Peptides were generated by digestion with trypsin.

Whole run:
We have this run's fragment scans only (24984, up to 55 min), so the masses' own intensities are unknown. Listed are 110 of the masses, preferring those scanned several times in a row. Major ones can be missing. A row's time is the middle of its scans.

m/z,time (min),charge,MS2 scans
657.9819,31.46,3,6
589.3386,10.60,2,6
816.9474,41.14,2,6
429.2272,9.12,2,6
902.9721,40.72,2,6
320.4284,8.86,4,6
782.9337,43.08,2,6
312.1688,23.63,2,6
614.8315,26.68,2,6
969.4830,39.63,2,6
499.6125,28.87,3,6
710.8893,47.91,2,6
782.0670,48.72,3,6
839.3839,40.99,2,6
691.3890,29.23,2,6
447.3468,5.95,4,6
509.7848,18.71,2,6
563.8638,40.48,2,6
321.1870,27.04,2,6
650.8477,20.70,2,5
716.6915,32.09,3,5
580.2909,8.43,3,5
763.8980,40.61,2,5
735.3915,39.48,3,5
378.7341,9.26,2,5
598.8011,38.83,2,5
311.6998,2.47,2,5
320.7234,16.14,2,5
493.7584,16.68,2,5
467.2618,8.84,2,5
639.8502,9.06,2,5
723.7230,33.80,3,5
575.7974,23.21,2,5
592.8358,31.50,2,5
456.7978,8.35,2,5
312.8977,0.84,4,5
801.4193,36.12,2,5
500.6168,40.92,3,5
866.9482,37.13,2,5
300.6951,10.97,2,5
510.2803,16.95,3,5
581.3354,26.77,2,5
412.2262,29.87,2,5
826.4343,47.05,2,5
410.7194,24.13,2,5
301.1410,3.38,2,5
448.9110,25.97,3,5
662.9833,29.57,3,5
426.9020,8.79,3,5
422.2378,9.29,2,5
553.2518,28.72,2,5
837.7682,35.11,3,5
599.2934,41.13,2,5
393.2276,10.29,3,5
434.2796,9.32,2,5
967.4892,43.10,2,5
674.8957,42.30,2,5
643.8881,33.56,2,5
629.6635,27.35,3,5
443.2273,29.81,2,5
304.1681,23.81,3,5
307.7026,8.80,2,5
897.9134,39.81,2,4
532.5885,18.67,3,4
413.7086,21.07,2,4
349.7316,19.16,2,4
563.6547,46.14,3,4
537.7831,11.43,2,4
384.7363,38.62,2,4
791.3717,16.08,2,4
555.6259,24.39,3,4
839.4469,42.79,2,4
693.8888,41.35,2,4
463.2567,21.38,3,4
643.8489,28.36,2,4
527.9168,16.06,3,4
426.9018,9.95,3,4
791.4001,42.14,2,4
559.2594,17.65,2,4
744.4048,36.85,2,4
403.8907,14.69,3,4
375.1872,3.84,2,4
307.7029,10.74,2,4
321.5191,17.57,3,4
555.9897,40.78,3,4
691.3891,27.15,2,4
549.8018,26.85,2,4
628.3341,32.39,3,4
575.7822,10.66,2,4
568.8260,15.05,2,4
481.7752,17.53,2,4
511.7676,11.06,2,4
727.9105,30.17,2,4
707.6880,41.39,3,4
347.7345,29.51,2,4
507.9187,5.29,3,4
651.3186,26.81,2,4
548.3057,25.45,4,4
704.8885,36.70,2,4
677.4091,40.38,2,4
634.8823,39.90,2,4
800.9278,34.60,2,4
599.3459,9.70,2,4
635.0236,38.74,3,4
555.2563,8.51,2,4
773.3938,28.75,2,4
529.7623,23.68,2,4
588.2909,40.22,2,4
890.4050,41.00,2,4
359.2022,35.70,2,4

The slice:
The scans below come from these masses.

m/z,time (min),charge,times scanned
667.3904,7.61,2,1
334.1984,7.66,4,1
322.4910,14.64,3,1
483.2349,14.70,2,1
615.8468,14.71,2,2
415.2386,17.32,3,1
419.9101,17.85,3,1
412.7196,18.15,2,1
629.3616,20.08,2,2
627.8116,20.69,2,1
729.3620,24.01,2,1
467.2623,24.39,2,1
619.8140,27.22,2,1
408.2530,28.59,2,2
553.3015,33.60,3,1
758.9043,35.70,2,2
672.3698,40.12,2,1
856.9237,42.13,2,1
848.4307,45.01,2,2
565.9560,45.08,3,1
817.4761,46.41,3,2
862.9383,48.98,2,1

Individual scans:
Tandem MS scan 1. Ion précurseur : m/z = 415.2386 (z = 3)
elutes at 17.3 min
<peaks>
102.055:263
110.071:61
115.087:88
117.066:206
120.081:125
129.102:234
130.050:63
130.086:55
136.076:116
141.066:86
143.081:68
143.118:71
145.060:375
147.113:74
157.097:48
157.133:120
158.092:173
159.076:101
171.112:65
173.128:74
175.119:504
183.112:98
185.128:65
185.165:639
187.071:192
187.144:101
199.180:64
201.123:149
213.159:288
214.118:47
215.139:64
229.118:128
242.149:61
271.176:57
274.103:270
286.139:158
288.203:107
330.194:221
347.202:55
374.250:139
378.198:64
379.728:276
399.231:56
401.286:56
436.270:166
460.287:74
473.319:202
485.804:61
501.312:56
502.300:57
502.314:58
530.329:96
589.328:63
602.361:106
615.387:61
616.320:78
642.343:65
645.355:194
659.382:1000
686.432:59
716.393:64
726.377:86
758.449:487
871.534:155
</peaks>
ID: SGEVLVGEVAKR
Certainty: 0.99
Fragment annotation: y6 (659.38) | int VL-CO (185.17) | y1 (175.12) | y7 (758.45) | b2 (145.06) | int VL (213.16) | y7 2+ (379.73) | b3 (274.10) | imm. E (102.06) | int VG-CO (129.10) | y6 2+ (330.19) | a2 (117.07) | y4 (473.32) | int GE (187.07) | y1-NH3 (158.09) | y8 2+ (436.27) | int GEV (286.14) | y8 (871.53) | int EV-CO (201.12) | y3 (374.25) | int EV (229.12) | y5 (602.36) | int GE-CO (159.08) | int VA-CO (143.12) | int VA (171.11) | b7 (642.34) | y9 2+ (485.80) | int VG (157.10)

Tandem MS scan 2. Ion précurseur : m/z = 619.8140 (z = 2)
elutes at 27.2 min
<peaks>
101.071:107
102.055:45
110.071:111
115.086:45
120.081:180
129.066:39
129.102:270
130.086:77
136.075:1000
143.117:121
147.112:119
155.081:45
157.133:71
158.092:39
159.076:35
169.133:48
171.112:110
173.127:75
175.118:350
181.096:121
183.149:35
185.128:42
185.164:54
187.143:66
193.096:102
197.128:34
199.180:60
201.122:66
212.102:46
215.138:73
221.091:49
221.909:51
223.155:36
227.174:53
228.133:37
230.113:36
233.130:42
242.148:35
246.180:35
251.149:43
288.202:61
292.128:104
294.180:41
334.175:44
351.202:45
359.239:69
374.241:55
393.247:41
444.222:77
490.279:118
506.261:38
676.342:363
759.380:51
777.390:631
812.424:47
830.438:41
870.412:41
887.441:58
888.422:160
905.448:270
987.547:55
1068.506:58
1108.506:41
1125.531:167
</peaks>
ID: LGYQTGEMAIR
Certainty: 0.99
Fragment annotation: imm. Y (136.08) | y7 (777.39) | y6 (676.34) | y1 (175.12) | y8 (905.45) | y10 (1125.53) | y8-NH3 (888.42) | a2 (143.12) | y4 (490.28) | b2 (171.11) | imm. Q (101.07) | int YQ (292.13) | int GY-CO (193.10) | b4-H2O (444.22) | int AI-CO (157.13) | y3 (359.24) | y2 (288.20) | y9 (1068.51) | y8-H2O (887.44) | y7-H2O (759.38) | int GY (221.09) | int QT-H2O (212.10) | imm. E (102.06) | b3 (334.18) | int AI (185.13) | y10-NH3 (1108.51) | y1-NH3 (158.09) | int QT (230.11) | int TG (159.08)

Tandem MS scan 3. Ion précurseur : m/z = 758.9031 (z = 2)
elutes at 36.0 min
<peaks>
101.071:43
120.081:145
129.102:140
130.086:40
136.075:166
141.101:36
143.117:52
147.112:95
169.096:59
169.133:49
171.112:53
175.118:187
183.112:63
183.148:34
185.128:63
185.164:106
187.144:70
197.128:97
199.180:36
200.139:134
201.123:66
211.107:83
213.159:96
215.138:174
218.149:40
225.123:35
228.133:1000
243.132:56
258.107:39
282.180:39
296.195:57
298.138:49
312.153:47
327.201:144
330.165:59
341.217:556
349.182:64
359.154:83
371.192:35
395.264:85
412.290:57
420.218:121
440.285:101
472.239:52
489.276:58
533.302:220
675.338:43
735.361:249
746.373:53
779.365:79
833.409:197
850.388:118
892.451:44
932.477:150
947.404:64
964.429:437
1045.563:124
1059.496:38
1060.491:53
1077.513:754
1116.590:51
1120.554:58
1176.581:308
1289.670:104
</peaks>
ID: ITDAALVSAADLSNR
Certainty: 0.99
Fragment annotation: y8 (833.41) | y1 (175.12) | b2 (215.14) | y9 (932.48) | y10 (1045.56) | b2-H2O (197.13) | a2 (187.14) | b3 (330.17) | y4 (489.28) | y7 (746.37) | b5 (472.24) | y11 (1116.59) | b3-H2O (312.15) | y6 (675.34)

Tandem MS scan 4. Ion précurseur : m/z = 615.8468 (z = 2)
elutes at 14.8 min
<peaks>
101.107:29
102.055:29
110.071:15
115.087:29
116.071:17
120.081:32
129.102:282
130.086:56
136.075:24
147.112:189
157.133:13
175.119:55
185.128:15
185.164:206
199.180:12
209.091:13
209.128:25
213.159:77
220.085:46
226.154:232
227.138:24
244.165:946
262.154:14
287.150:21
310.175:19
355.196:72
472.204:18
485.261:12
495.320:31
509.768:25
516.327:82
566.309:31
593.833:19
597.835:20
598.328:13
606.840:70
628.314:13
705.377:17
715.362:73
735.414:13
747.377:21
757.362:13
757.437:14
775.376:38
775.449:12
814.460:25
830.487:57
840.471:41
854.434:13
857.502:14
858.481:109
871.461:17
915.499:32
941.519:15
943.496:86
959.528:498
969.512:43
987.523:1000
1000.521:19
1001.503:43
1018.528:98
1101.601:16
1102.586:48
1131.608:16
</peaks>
ID: VIFRPSGTEPK
Certainty: 0.99
Fragment annotation: b9 (987.52) | y2 (244.17) | a9 (959.53) | y1-H2O (129.10) | y2-H2O (226.15) | a2 (185.16) | y1 (147.11) | b8 (858.48) | y9 (1018.53) | b4 (516.33) | b2 (213.16) | y7 (715.36) | y3-H2O (355.20) | p-H2O 2+ (606.84) | a8 (830.49) | y1-NH3 (130.09) | y9-NH3 (1001.50) | b9-H2O (969.51) | b8-H2O (840.47) | imm. F (120.08) | y10 2+ (566.31) | imm. K (101.11) | imm. E (102.06) | y9 2+ (509.77) | y2-NH3 (227.14) | y9-H2O (1000.52) | int PSGTE (472.20) | y8 (871.46) | y10 (1131.61) | b7 (757.44) | y8-NH3 (854.43) | b9-H2O 2+ (485.26)

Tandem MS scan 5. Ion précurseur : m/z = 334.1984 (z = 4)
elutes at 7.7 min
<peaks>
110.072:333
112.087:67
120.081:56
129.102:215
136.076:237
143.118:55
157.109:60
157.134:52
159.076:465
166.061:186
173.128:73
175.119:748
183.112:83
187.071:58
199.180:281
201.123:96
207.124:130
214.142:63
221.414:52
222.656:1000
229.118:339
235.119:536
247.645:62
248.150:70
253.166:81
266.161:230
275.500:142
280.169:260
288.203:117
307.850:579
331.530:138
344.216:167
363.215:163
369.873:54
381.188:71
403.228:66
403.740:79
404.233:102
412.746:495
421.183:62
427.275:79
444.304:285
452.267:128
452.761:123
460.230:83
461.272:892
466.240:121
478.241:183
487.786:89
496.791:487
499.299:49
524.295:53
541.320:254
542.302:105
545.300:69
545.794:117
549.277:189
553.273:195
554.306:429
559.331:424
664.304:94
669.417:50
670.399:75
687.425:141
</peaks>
ID: ILDAPHKDLRR
Certainty: 0.99
Fragment annotation: y3 2+ (222.66) | y7 2+ (461.27) | y1 (175.12) | y7 3+ (307.85) | int PH (235.12) | y6 2+ (412.75) | y8 2+ (496.79) | int DA-CO (159.08) | y9 2+ (554.31) | y4 (559.33) | int LD (229.12) | imm. H (110.07) | y3 (444.30) | a2 (199.18) | y4 2+ (280.17) | y4-H2O (541.32) | int HK (266.16) | int PHKD (478.24) | y5 2+ (344.22) | int PHK (363.22) | y6 3+ (275.50) | y5 (687.43) | y8 3+ (331.53) | int PH-CO (207.12) | y7-H2O 2+ (452.27) | y7-NH3 2+ (452.76) | y9-NH3 2+ (545.79) | y4-NH3 (542.30) | y6-NH3 2+ (404.23) | int LD-CO (201.12) | y8-H2O 2+ (487.79) | y6-H2O 2+ (403.74) | y3-NH3 (427.28) | y5-NH3 (670.40) | int HKD (381.19) | y9-H2O 2+ (545.30) | imm. R-NH3 (112.09) | y3-NH3 2+ (214.14) | int DAPH (421.18) | y1-H2O (157.11) | int DA (187.07) | y9 3+ (369.87) | y5-H2O (669.42)

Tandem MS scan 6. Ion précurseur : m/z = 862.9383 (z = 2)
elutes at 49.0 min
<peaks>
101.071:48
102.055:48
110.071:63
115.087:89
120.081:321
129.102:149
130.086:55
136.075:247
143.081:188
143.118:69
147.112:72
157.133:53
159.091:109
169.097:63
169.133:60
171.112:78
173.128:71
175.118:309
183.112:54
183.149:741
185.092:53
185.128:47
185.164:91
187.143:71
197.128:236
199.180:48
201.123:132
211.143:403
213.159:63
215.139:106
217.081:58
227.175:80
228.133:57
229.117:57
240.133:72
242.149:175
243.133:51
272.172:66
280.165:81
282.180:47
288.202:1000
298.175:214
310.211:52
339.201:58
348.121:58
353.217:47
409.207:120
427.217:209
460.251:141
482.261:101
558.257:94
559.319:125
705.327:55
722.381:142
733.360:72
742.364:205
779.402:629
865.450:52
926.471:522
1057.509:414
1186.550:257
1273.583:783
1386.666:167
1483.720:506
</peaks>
ID: AAVPLSEMFGYVGDLR
Certainty: 0.99
Fragment annotation: y2 (288.20) | y11 (1273.58) | int PL-CO (183.15) | y7 (779.40) | y8 (926.47) | y13 (1483.72) | y9 (1057.51) | int PL (211.14) | imm. F (120.08) | y1 (175.12) | y10 (1186.55) | imm. Y (136.08) | int VP (197.13) | int PLS (298.18) | int PLSE (427.22) | y13 2+ (742.36) | b2 (143.08) | b3 (242.15) | y12 (1386.67) | y6 (722.38) | y4 (460.25) | int LS (201.12) | y5 (559.32) | int PLSEM (558.26) | a2 (115.09) | int PLS-H2O (280.17) | int AV (171.11) | y13-H2O 2+ (733.36) | int LS-CO (173.13) | int AV-CO (143.12) | int VP-CO (169.13) | int SE (217.08) | int SEM (348.12) | b4 (339.20) | int DL (229.12) | int PLSEMF (705.33) | int LS-H2O (183.11) | int VPL (310.21) | imm. E (102.06)

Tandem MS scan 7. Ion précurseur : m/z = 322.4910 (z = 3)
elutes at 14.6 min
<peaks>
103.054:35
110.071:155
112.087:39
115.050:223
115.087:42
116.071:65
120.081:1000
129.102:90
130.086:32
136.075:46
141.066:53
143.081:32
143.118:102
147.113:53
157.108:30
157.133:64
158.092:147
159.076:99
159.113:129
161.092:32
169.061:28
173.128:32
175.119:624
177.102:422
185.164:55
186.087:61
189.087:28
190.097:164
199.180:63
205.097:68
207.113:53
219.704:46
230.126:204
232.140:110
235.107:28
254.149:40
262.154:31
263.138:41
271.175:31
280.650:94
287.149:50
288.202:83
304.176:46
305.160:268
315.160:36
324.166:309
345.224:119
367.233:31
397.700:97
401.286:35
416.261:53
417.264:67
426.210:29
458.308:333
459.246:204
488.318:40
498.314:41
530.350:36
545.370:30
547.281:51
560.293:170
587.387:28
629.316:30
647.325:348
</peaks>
ID: GGGFSTHFR
Certainty: 0.99
Fragment annotation: imm. F (120.08) | y1 (175.12) | int GF-CO (177.10) | y5 (647.33) | y5 2+ (324.17) | y2-NH3 (305.16) | b2 (115.05) | y3 (459.25) | y3 2+ (230.13) | y4 (560.29) | imm. H (110.07) | y1-NH3 (158.09) | y6 2+ (397.70) | y4 2+ (280.65) | int GF (205.10) | int FS-CO (207.11) | y2-H2O (304.18) | imm. R-NH3 (112.09) | y5-H2O 2+ (315.16) | int ST-CO (161.09) | y1-H2O (157.11) | y5-H2O (629.32) | y7 2+ (426.21) | int FS (235.11) | int ST (189.09)

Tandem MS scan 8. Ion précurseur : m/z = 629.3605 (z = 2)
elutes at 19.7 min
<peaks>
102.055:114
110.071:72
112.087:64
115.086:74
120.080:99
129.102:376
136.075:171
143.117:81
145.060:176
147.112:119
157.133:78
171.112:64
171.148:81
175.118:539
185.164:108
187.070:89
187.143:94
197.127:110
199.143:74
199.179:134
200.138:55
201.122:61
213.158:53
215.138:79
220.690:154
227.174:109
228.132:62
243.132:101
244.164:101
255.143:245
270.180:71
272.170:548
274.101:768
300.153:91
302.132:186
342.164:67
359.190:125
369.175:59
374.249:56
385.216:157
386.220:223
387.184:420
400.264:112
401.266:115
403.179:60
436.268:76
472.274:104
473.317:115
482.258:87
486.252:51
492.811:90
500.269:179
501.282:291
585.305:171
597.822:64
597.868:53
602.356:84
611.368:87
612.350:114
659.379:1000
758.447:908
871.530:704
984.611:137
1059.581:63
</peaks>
ID: not identified

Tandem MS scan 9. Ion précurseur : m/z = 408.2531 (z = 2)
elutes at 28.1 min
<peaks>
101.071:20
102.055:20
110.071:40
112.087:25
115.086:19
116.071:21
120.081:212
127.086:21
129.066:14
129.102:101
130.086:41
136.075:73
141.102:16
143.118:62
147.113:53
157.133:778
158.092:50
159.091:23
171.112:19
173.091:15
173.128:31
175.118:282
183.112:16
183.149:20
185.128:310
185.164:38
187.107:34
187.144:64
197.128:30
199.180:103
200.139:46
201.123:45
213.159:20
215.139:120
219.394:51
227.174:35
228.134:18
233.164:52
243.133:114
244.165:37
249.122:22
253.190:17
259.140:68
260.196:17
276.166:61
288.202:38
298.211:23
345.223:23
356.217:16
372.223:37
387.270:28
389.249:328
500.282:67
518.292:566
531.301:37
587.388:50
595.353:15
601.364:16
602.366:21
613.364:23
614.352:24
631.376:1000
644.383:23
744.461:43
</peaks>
ID: AILQ[+0.9840]KNK
Certainty: 0.95
Fragment annotation: y5 (631.38) | a2 (157.13) | y4 (518.29) | y3 (389.25) | b2 (185.13) | int LQ[+0.9840]-CO (215.14) | int LQ[+0.9840] (243.13) | int IL-CO (199.18) | y1-H2O (129.10) | y4-H2O (500.28) | y1 (147.11) | y6 (744.46) | y1-NH3 (130.09) | y3-NH3 (372.22) | int IL (227.17) | y5-NH3 (614.35) | b3 (298.21) | int ILQ[+0.9840] (356.22)

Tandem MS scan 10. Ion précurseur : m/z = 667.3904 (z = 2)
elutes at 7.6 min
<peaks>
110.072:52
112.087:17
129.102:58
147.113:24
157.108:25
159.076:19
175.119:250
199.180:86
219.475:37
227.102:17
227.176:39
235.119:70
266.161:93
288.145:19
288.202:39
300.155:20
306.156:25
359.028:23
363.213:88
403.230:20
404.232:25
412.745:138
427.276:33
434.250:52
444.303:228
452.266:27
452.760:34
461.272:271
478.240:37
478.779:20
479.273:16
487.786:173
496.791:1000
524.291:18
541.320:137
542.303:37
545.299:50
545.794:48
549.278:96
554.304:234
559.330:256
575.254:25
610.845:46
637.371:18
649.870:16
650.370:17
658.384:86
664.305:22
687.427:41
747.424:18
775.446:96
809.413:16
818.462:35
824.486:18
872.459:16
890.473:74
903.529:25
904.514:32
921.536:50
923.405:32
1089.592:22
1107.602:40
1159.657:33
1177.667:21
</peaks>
Same neutral mass as scan 5, at another charge and at about the same time. Shared peaks include that scan's y1, y3, y4, y5, y6 2+, y7 2+, y8 2+ and y9 2+.
ID: ILDAPHKDLRR
Certainty: 0.99
Fragment annotation: y8 2+ (496.79) | y7 2+ (461.27) | y4 (559.33) | y1 (175.12) | y9 2+ (554.30) | y3 (444.30) | y8-H2O 2+ (487.79) | y6 2+ (412.75) | y4-H2O (541.32) | b7 (775.45) | int HK (266.16) | int PHK (363.21) | a2 (199.18) | p-H2O 2+ (658.38) | b8 (890.47) | int PH (235.12) | imm. H (110.07) | int APHK (434.25) | y9-H2O 2+ (545.30) | y7 (921.54) | y9-NH3 2+ (545.79) | y10 2+ (610.85) | y5 (687.43) | y9 (1107.60) | b2 (227.18) | int PHKD (478.24) | y4-NH3 (542.30) | y7-NH3 2+ (452.76) | y3-NH3 (427.28) | b10 (1159.66) | y7-NH3 (904.51) | y7-H2O 2+ (452.27) | y1-H2O (157.11) | y6-NH3 2+ (404.23) | int APH (306.16) | y7-H2O (903.53) | y9-H2O (1089.59) | int LDA (300.16) | y6 (824.49) | int PHKDLR (747.42) | imm. R-NH3 (112.09) | b8-H2O (872.46)

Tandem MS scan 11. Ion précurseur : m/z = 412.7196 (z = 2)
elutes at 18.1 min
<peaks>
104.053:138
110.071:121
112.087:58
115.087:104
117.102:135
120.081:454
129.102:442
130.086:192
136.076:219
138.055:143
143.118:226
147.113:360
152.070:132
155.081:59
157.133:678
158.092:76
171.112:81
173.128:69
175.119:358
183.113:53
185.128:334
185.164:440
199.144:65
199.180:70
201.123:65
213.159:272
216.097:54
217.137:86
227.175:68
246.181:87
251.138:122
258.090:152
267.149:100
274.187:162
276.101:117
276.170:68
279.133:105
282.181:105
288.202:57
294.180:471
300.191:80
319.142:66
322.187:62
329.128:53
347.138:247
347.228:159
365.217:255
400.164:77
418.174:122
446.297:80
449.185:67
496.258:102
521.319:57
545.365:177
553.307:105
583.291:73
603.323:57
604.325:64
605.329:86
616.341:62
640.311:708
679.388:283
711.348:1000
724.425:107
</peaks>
ID: IAGSMAFK
Certainty: 0.99
Fragment annotation: y7 (711.35) | y6 (640.31) | a2 (157.13) | y2 (294.18) | imm. F (120.08) | y1-H2O (129.10) | y1 (147.11) | b2 (185.13) | y3 (365.22) | int AGSM (347.14) | y1-NH3 (130.09) | int GSM-H2O (258.09) | imm. M (104.05) | int GSM (276.10) | y4 (496.26) | y5 (583.29) | y2-H2O (276.17) | int AGS (216.10)

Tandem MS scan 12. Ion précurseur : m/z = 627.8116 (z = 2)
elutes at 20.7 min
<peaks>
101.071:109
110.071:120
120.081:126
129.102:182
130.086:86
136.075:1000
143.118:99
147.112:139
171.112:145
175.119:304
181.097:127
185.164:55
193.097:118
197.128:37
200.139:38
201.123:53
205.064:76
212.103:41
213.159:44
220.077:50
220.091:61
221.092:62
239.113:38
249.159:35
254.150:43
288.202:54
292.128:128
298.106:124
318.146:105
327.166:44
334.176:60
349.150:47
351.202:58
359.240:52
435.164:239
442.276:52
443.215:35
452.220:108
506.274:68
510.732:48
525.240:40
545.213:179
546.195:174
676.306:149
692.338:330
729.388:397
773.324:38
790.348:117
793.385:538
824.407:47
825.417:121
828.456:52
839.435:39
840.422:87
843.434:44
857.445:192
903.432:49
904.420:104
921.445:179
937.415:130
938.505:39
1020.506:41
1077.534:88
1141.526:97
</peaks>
Against scan 2, the neutral mass is about 16.00 Da heavier. The peaks in common include scan 2's b2, b3, y1, y2 and y3. Shifted by that mass: scan 2's y4 to 506.27, y6 to 692.34, y7 to 793.39, y8 to 921.45, y10 to 1141.53.
ID: LGYQTGEM[+15.9949]AIR
Certainty: 0.99
Fragment annotation: imm. Y (136.08) | y7 (793.39) | y7-CH4SO (729.39) | y6 (692.34) | y1 (175.12) | y8-CH4SO (857.45) | y8 (921.45) | b2 (171.11) | int YQ (292.13) | int GY-CO (193.10) | imm. Q (101.07) | y8-H2O 2+ (452.22) | y8-NH3 (904.42) | a2 (143.12) | y10 (1141.53) | y10-CH4SO (1077.53) | y4 (506.27) | int GY (221.09) | b3 (334.18) | y2 (288.20) | y3 (359.24) | y4-CH4SO (442.28) | y8-H2O (903.43) | int GYQ (349.15) | y9-CH4SO (1020.51)

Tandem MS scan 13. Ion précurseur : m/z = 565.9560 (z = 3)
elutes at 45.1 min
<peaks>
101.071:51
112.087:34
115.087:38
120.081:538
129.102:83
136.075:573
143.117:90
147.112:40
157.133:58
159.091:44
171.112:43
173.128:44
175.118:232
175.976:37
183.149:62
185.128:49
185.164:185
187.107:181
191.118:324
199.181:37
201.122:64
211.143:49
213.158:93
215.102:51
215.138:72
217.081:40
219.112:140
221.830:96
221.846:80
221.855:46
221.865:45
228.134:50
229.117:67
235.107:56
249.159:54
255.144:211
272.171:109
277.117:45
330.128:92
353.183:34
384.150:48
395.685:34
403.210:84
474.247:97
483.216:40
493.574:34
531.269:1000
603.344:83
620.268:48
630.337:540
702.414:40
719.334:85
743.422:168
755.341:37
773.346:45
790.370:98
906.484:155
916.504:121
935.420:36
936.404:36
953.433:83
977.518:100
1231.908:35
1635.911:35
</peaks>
ID: AFEGTNVAYLVGAMPR
Certainty: 0.99
Fragment annotation: y5 (531.27) | imm. Y (136.08) | y6 (630.34) | imm. F (120.08) | a2 (191.12) | y1 (175.12) | y2-NH3 (255.14) | int LV-CO (185.16) | y7 (743.42) | y8 (906.48) | b2 (219.11) | y2 (272.17) | y9 (977.52) | b8 (790.37) | y4 (474.25) | int LV (213.16) | int VA-CO (143.12) | b7 (719.33) | y3 (403.21) | b9 (953.43) | y4-NH3 2+ (229.12) | int AY (235.11) | int VGA (228.13) | b6 (620.27) | int FE (277.12) | b8-NH3 (773.35) | int VA (171.11) | b9-H2O (935.42) | b9-NH3 (936.40) | imm. R-NH3 (112.09)

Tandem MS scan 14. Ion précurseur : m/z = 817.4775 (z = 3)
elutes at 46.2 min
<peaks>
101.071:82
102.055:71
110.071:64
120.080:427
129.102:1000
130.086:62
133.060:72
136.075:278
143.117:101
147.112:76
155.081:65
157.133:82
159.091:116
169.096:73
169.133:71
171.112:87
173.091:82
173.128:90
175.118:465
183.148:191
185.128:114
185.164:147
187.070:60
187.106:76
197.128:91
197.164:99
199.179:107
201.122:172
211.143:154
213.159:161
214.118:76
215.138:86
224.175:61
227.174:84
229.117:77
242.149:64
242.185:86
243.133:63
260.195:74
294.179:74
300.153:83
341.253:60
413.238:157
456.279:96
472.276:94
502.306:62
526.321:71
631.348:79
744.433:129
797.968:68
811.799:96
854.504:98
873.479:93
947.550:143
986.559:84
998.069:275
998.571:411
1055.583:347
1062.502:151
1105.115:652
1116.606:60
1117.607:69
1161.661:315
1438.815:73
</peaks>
ID: KLVDVWLRPLLEIEIEQAKR isolated at M+2
Certainty: 0.90
Fragment annotation: y1 (175.12) | y15 2+ (947.55) | y6 (744.43) | imm. W (159.09) | b7 (854.50) | b4 (456.28) | y7 (873.48) | b2 (242.19) | y8 (986.56) | imm. Q (101.07) | y5 (631.35) | y12 (1438.82) | imm. E (102.06) | y13 2+ (797.97) | y4 (502.31) | b2-H2O (224.18) | b3 (341.25)

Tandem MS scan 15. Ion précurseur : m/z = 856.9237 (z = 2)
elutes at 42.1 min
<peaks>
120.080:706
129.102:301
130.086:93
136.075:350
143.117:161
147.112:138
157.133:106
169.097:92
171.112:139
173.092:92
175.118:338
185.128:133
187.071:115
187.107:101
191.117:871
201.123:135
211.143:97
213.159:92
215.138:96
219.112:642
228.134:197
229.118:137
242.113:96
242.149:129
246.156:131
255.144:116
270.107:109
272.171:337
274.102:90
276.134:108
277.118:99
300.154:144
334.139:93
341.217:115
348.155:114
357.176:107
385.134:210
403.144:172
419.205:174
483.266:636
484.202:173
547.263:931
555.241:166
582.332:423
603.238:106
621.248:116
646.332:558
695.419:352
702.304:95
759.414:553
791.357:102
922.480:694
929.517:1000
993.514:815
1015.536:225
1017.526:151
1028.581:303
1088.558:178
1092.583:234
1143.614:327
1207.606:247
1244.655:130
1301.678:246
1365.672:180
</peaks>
Compared with scan 13, the neutral mass is about 16.99 Da heavier. The peaks in common include scan 13's b2, y1 and y2.
ID: AFEGTN[+0.9840]VAYLVGAM[+15.9949]PR
Certainty: 0.99
Fragment annotation: y9-CH4SO (929.52) | y5 (547.26) | a2 (191.12) | y9 (993.51) | imm. F (120.08) | y8 (922.48) | b2 (219.11) | y5-CH4SO (483.27) | y6 (646.33) | y7 (759.41) | y6-CH4SO (582.33) | y7-CH4SO (695.42) | imm. Y (136.08) | y1 (175.12) | y2 (272.17) | y11-CH4SO (1143.61) | y10-CH4SO (1028.58) | y11 (1207.61) | y13-CH4SO (1301.68) | y10 (1092.58) | int VGA (228.13) | y13 (1365.67) | y3 (419.21) | int EGTN[+0.9840] (403.14) | int VA-CO (143.12) | int VA (171.11) | y12-CH4SO (1244.66) | y2-NH3 (255.14) | b6 (621.25) | int EG (187.07) | int LVGA (341.22) | b3 (348.16) | b6-H2O (603.24) | b8 (791.36) | int FE (277.12) | b7-H2O (702.30) | int FEG (334.14) | int LV (213.16) | int GTN[+0.9840] (274.10)

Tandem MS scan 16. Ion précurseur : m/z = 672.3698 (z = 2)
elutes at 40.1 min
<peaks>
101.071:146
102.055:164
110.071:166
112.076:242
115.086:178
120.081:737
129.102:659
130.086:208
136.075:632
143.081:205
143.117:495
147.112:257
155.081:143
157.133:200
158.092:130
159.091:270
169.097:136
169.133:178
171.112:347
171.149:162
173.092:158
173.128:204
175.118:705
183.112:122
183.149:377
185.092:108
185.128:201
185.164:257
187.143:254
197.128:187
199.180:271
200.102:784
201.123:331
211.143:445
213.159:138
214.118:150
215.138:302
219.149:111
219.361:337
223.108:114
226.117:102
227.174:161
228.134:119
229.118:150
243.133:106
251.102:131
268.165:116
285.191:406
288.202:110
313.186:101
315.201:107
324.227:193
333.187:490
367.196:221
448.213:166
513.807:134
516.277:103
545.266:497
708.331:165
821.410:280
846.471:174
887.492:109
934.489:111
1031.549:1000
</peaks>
ID: AAGLPLLYPDSAR
Certainty: 0.99
Fragment annotation: y9 (1031.55) | b3 (200.10) | y1 (175.12) | imm. Y (136.08) | y5 (545.27) | y3 (333.19) | a4 (285.19) | y7 (821.41) | b2 (143.08) | int LPL (324.23) | a2 (115.09) | y4 (448.21) | y6 (708.33) | y1-NH3 (158.09) | int GLP (268.17) | y8 (934.49) | y9 2+ (516.28) | b4 (313.19)

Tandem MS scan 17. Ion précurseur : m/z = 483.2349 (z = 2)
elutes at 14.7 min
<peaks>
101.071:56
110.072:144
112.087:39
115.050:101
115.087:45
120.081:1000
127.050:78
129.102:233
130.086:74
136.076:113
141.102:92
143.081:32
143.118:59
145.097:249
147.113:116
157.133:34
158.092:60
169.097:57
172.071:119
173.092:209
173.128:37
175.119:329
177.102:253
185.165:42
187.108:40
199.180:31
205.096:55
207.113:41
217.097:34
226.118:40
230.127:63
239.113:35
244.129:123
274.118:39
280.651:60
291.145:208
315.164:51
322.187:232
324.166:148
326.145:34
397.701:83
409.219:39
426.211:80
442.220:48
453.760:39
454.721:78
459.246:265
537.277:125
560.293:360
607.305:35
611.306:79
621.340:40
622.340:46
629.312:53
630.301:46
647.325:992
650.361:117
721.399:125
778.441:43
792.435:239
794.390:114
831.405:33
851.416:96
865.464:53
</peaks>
The same neutral mass as scan 7, in a different charge state and at about the same time. Shared peaks include scan 7's y1, y3, y4, y4 2+, y5, y5 2+, y6 2+ and y7 2+.
ID: GGGFSTHFR
Certainty: 0.99
Fragment annotation: imm. F (120.08) | y5 (647.33) | y4 (560.29) | y1 (175.12) | y3 (459.25) | int GF-CO (177.10) | y2 (322.19) | y5 2+ (324.17) | imm. H (110.07) | b3 (172.07) | y6 (794.39) | b2 (115.05) | y7 (851.42) | y6 2+ (397.70) | y7 2+ (426.21) | y8 2+ (454.72) | y1-NH3 (158.09) | y4 2+ (280.65) | int GF (205.10) | y5-H2O (629.31) | y5-H2O 2+ (315.16) | y3-NH3 (442.22) | y5-NH3 (630.30) | imm. R-NH3 (112.09) | int TH (239.11) | int STH (326.15)

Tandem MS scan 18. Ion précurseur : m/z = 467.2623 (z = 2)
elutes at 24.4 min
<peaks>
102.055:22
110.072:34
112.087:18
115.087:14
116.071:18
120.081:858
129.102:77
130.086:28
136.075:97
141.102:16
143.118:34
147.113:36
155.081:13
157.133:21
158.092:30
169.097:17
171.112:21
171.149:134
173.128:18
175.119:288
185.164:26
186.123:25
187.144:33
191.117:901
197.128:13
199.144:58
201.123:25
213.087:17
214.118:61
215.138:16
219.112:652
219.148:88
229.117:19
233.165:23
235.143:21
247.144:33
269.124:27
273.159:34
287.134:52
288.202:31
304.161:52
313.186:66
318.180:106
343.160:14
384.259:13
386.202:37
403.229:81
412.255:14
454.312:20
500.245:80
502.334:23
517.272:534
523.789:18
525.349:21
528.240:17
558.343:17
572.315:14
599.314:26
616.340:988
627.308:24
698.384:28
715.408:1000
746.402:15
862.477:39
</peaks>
ID: AFVVNVER
Certainty: 0.99
Fragment annotation: y6 (715.41) | y5 (616.34) | a2 (191.12) | imm. F (120.08) | b2 (219.11) | y4 (517.27) | y1 (175.12) | int VV-CO (171.15) | b3 (318.18) | int FV-CO (219.15) | y3 (403.23) | y4-NH3 (500.25) | int VVN (313.19) | int VN (214.12) | int VV (199.14) | y2 (304.16) | y2-NH3 (287.13) | y7 (862.48) | y3-NH3 (386.20) | int FV (247.14) | y1-NH3 (158.09) | y6-NH3 (698.38) | y5-NH3 (599.31) | int VN-CO (186.12) | int VE-CO (201.12) | imm. E (102.06) | int VE (229.12) | imm. R-NH3 (112.09) | int VVNV (412.26) | int NVE (343.16)

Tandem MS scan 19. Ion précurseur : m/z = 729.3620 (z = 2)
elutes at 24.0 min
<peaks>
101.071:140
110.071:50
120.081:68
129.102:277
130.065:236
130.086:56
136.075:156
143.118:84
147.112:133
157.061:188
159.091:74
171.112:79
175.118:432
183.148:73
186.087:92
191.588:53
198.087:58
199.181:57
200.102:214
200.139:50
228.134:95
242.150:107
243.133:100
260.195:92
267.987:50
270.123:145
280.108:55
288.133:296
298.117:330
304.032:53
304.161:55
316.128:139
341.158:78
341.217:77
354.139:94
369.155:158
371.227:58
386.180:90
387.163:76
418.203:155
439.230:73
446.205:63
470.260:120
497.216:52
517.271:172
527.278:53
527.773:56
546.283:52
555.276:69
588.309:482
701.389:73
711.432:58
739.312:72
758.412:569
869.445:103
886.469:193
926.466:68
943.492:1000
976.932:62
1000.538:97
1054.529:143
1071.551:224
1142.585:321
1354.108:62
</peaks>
ID: EWAQGQGIAVNER
Certainty: 0.99
Fragment annotation: y9 (943.49) | y7 (758.41) | y5 (588.31) | y1 (175.12) | b2-H2O (298.12) | y11 (1142.59) | a2 (288.13) | y10 (1071.55) | int AQ (200.10) | y8 (886.47) | y4 (517.27) | b3-H2O (369.16) | y3 (418.20) | y10-NH3 (1054.53) | imm. Q (101.07) | b2 (316.13) | int GIA (242.15) | y8-NH3 (869.45) | int QG (186.09) | int WAQ (386.18) | int GI-CO (143.12) | int GI (171.11) | int GIAV (341.22) | b3 (387.16) | imm. W (159.09) | y6 (701.39) | b7-H2O (739.31) | y9-NH3 (926.47) | y2 (304.16) | y10-H2O 2+ (527.28) | b4-H2O (497.22)

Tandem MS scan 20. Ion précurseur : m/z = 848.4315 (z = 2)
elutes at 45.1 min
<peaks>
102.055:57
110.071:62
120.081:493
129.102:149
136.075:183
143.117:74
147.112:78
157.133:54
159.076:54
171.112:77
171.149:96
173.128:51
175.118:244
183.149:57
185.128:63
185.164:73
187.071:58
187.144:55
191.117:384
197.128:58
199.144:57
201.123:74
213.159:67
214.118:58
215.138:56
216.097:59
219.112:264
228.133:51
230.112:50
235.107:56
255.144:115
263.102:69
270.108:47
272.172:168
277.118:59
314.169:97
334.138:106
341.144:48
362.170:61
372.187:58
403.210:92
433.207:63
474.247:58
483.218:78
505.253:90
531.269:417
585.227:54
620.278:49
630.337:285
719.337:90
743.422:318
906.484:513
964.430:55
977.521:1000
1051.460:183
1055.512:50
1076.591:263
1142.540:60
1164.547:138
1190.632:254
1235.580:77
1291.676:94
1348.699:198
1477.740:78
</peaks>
The same neutral mass as scan 13, in a different charge state and at about the same time. Shared peaks include that scan's y2, y3, y4, y5, y6, y7, y8 and y9.
ID: AFEGTNVAYLVGAMPR
Certainty: 0.99
Fragment annotation: y9 (977.52) | y8 (906.48) | imm. F (120.08) | y5 (531.27) | a2 (191.12) | y7 (743.42) | y6 (630.34) | b2 (219.11) | y10 (1076.59) | y11 (1190.63) | y1 (175.12) | y13 (1348.70) | imm. Y (136.08) | y2 (272.17) | y2-NH3 (255.14) | int FEG (334.14) | y12 (1291.68) | y3 (403.21) | b7 (719.34) | y14 (1477.74) | int VA (171.11) | int VA-CO (143.12) | int LV-CO (185.16) | int LV (213.16) | int TN (216.10) | int FE (277.12) | y4 (474.25) | int GTNV (372.19) | int NV (214.12) | int EG (187.07) | imm. E (102.06) | int AY (235.11) | int GT (159.08) | int VGA (228.13)

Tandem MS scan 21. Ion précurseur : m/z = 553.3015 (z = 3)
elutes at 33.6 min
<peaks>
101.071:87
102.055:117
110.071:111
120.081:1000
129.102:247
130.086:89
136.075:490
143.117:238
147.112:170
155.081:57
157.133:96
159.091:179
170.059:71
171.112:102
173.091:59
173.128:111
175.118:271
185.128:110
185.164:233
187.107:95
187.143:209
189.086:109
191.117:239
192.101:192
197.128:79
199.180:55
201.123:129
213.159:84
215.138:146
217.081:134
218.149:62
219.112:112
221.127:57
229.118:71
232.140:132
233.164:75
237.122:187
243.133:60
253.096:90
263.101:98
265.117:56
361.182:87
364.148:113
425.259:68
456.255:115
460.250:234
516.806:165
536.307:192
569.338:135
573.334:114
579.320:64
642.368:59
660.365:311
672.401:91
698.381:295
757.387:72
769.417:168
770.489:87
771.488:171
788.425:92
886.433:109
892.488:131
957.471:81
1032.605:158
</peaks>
ID: RGEILEATQSIVEGR
Certainty: 0.99
Fragment annotation: y6 (660.37) | b6 (698.38) | y1 (175.12) | y4 (460.25) | b7 (769.42) | b5 (569.34) | y2 (232.14) | imm. E (102.06) | b4 (456.26) | y5 (573.33) | y7 (788.43) | imm. Q (101.07) | y3 (361.18)

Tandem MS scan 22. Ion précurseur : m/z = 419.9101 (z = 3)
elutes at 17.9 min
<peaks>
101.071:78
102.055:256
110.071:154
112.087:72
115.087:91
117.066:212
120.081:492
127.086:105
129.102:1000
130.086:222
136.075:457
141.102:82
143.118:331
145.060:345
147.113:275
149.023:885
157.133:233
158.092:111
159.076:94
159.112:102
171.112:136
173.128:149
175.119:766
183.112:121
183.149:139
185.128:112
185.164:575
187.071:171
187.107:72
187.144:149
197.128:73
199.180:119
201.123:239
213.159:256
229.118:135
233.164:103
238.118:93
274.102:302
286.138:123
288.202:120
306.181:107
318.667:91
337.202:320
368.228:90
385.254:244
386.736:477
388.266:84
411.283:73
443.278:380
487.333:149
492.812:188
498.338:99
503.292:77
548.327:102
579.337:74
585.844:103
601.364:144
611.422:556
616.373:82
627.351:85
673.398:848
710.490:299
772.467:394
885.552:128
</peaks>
Compared with scan 1, this peptide measures about 14.01 Da heavier. Shared peaks include that scan's b2, b3 and y1. Moved by the same mass, divided by the ion's charge: that scan's y3 to 388.27, y4 to 487.33, y5 to 616.37, y6 to 673.40, y6 2+ to 337.20.
ID: SGEVLVGEVAK[+14.0157]R
Certainty: 0.90
Fragment annotation: y6 (673.40) | y1 (175.12) | y7 2+ (386.74) | y7 (772.47) | y8 2+ (443.28) | b2 (145.06) | y6 2+ (337.20) | b3 (274.10) | imm. E (102.06) | a2 (117.07) | y9 2+ (492.81) | y4 (487.33) | y8 (885.55) | int GEV (286.14) | y1-NH3 (158.09) | y11 2+ (585.84) | y10-H2O 2+ (548.33) | y3 (388.27) | y5 (616.37) | imm. R-NH3 (112.09)

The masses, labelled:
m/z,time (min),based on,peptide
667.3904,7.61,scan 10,ILDAPHKDLRR
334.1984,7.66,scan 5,ILDAPHKDLRR
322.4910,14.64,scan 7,GGGFSTHFR
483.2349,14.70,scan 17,GGGFSTHFR
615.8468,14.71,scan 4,VIFRPSGTEPK
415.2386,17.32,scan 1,SGEVLVGEVAKR
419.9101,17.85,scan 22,SGEVLVGEVAK[+14.0157]R
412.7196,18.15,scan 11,IAGSMAFK
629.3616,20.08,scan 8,not assigned
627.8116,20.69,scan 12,LGYQTGEM[+15.9949]AIR
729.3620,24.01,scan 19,EWAQGQGIAVNER
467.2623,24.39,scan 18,AFVVNVER
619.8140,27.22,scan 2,LGYQTGEMAIR
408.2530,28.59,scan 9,AILQ[+0.9840]KNK
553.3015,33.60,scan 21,RGEILEATQSIVEGR
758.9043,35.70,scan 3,ITDAALVSAADLSNR
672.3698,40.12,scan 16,AAGLPLLYPDSAR
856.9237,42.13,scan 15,AFEGTN[+0.9840]VAYLVGAM[+15.9949]PR
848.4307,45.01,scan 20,AFEGTNVAYLVGAMPR
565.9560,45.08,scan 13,AFEGTNVAYLVGAMPR
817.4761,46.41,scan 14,KLVDVWLRPLLEIEIEQAKR isolated at M+2
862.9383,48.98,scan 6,AAVPLSEMFGYVGDLR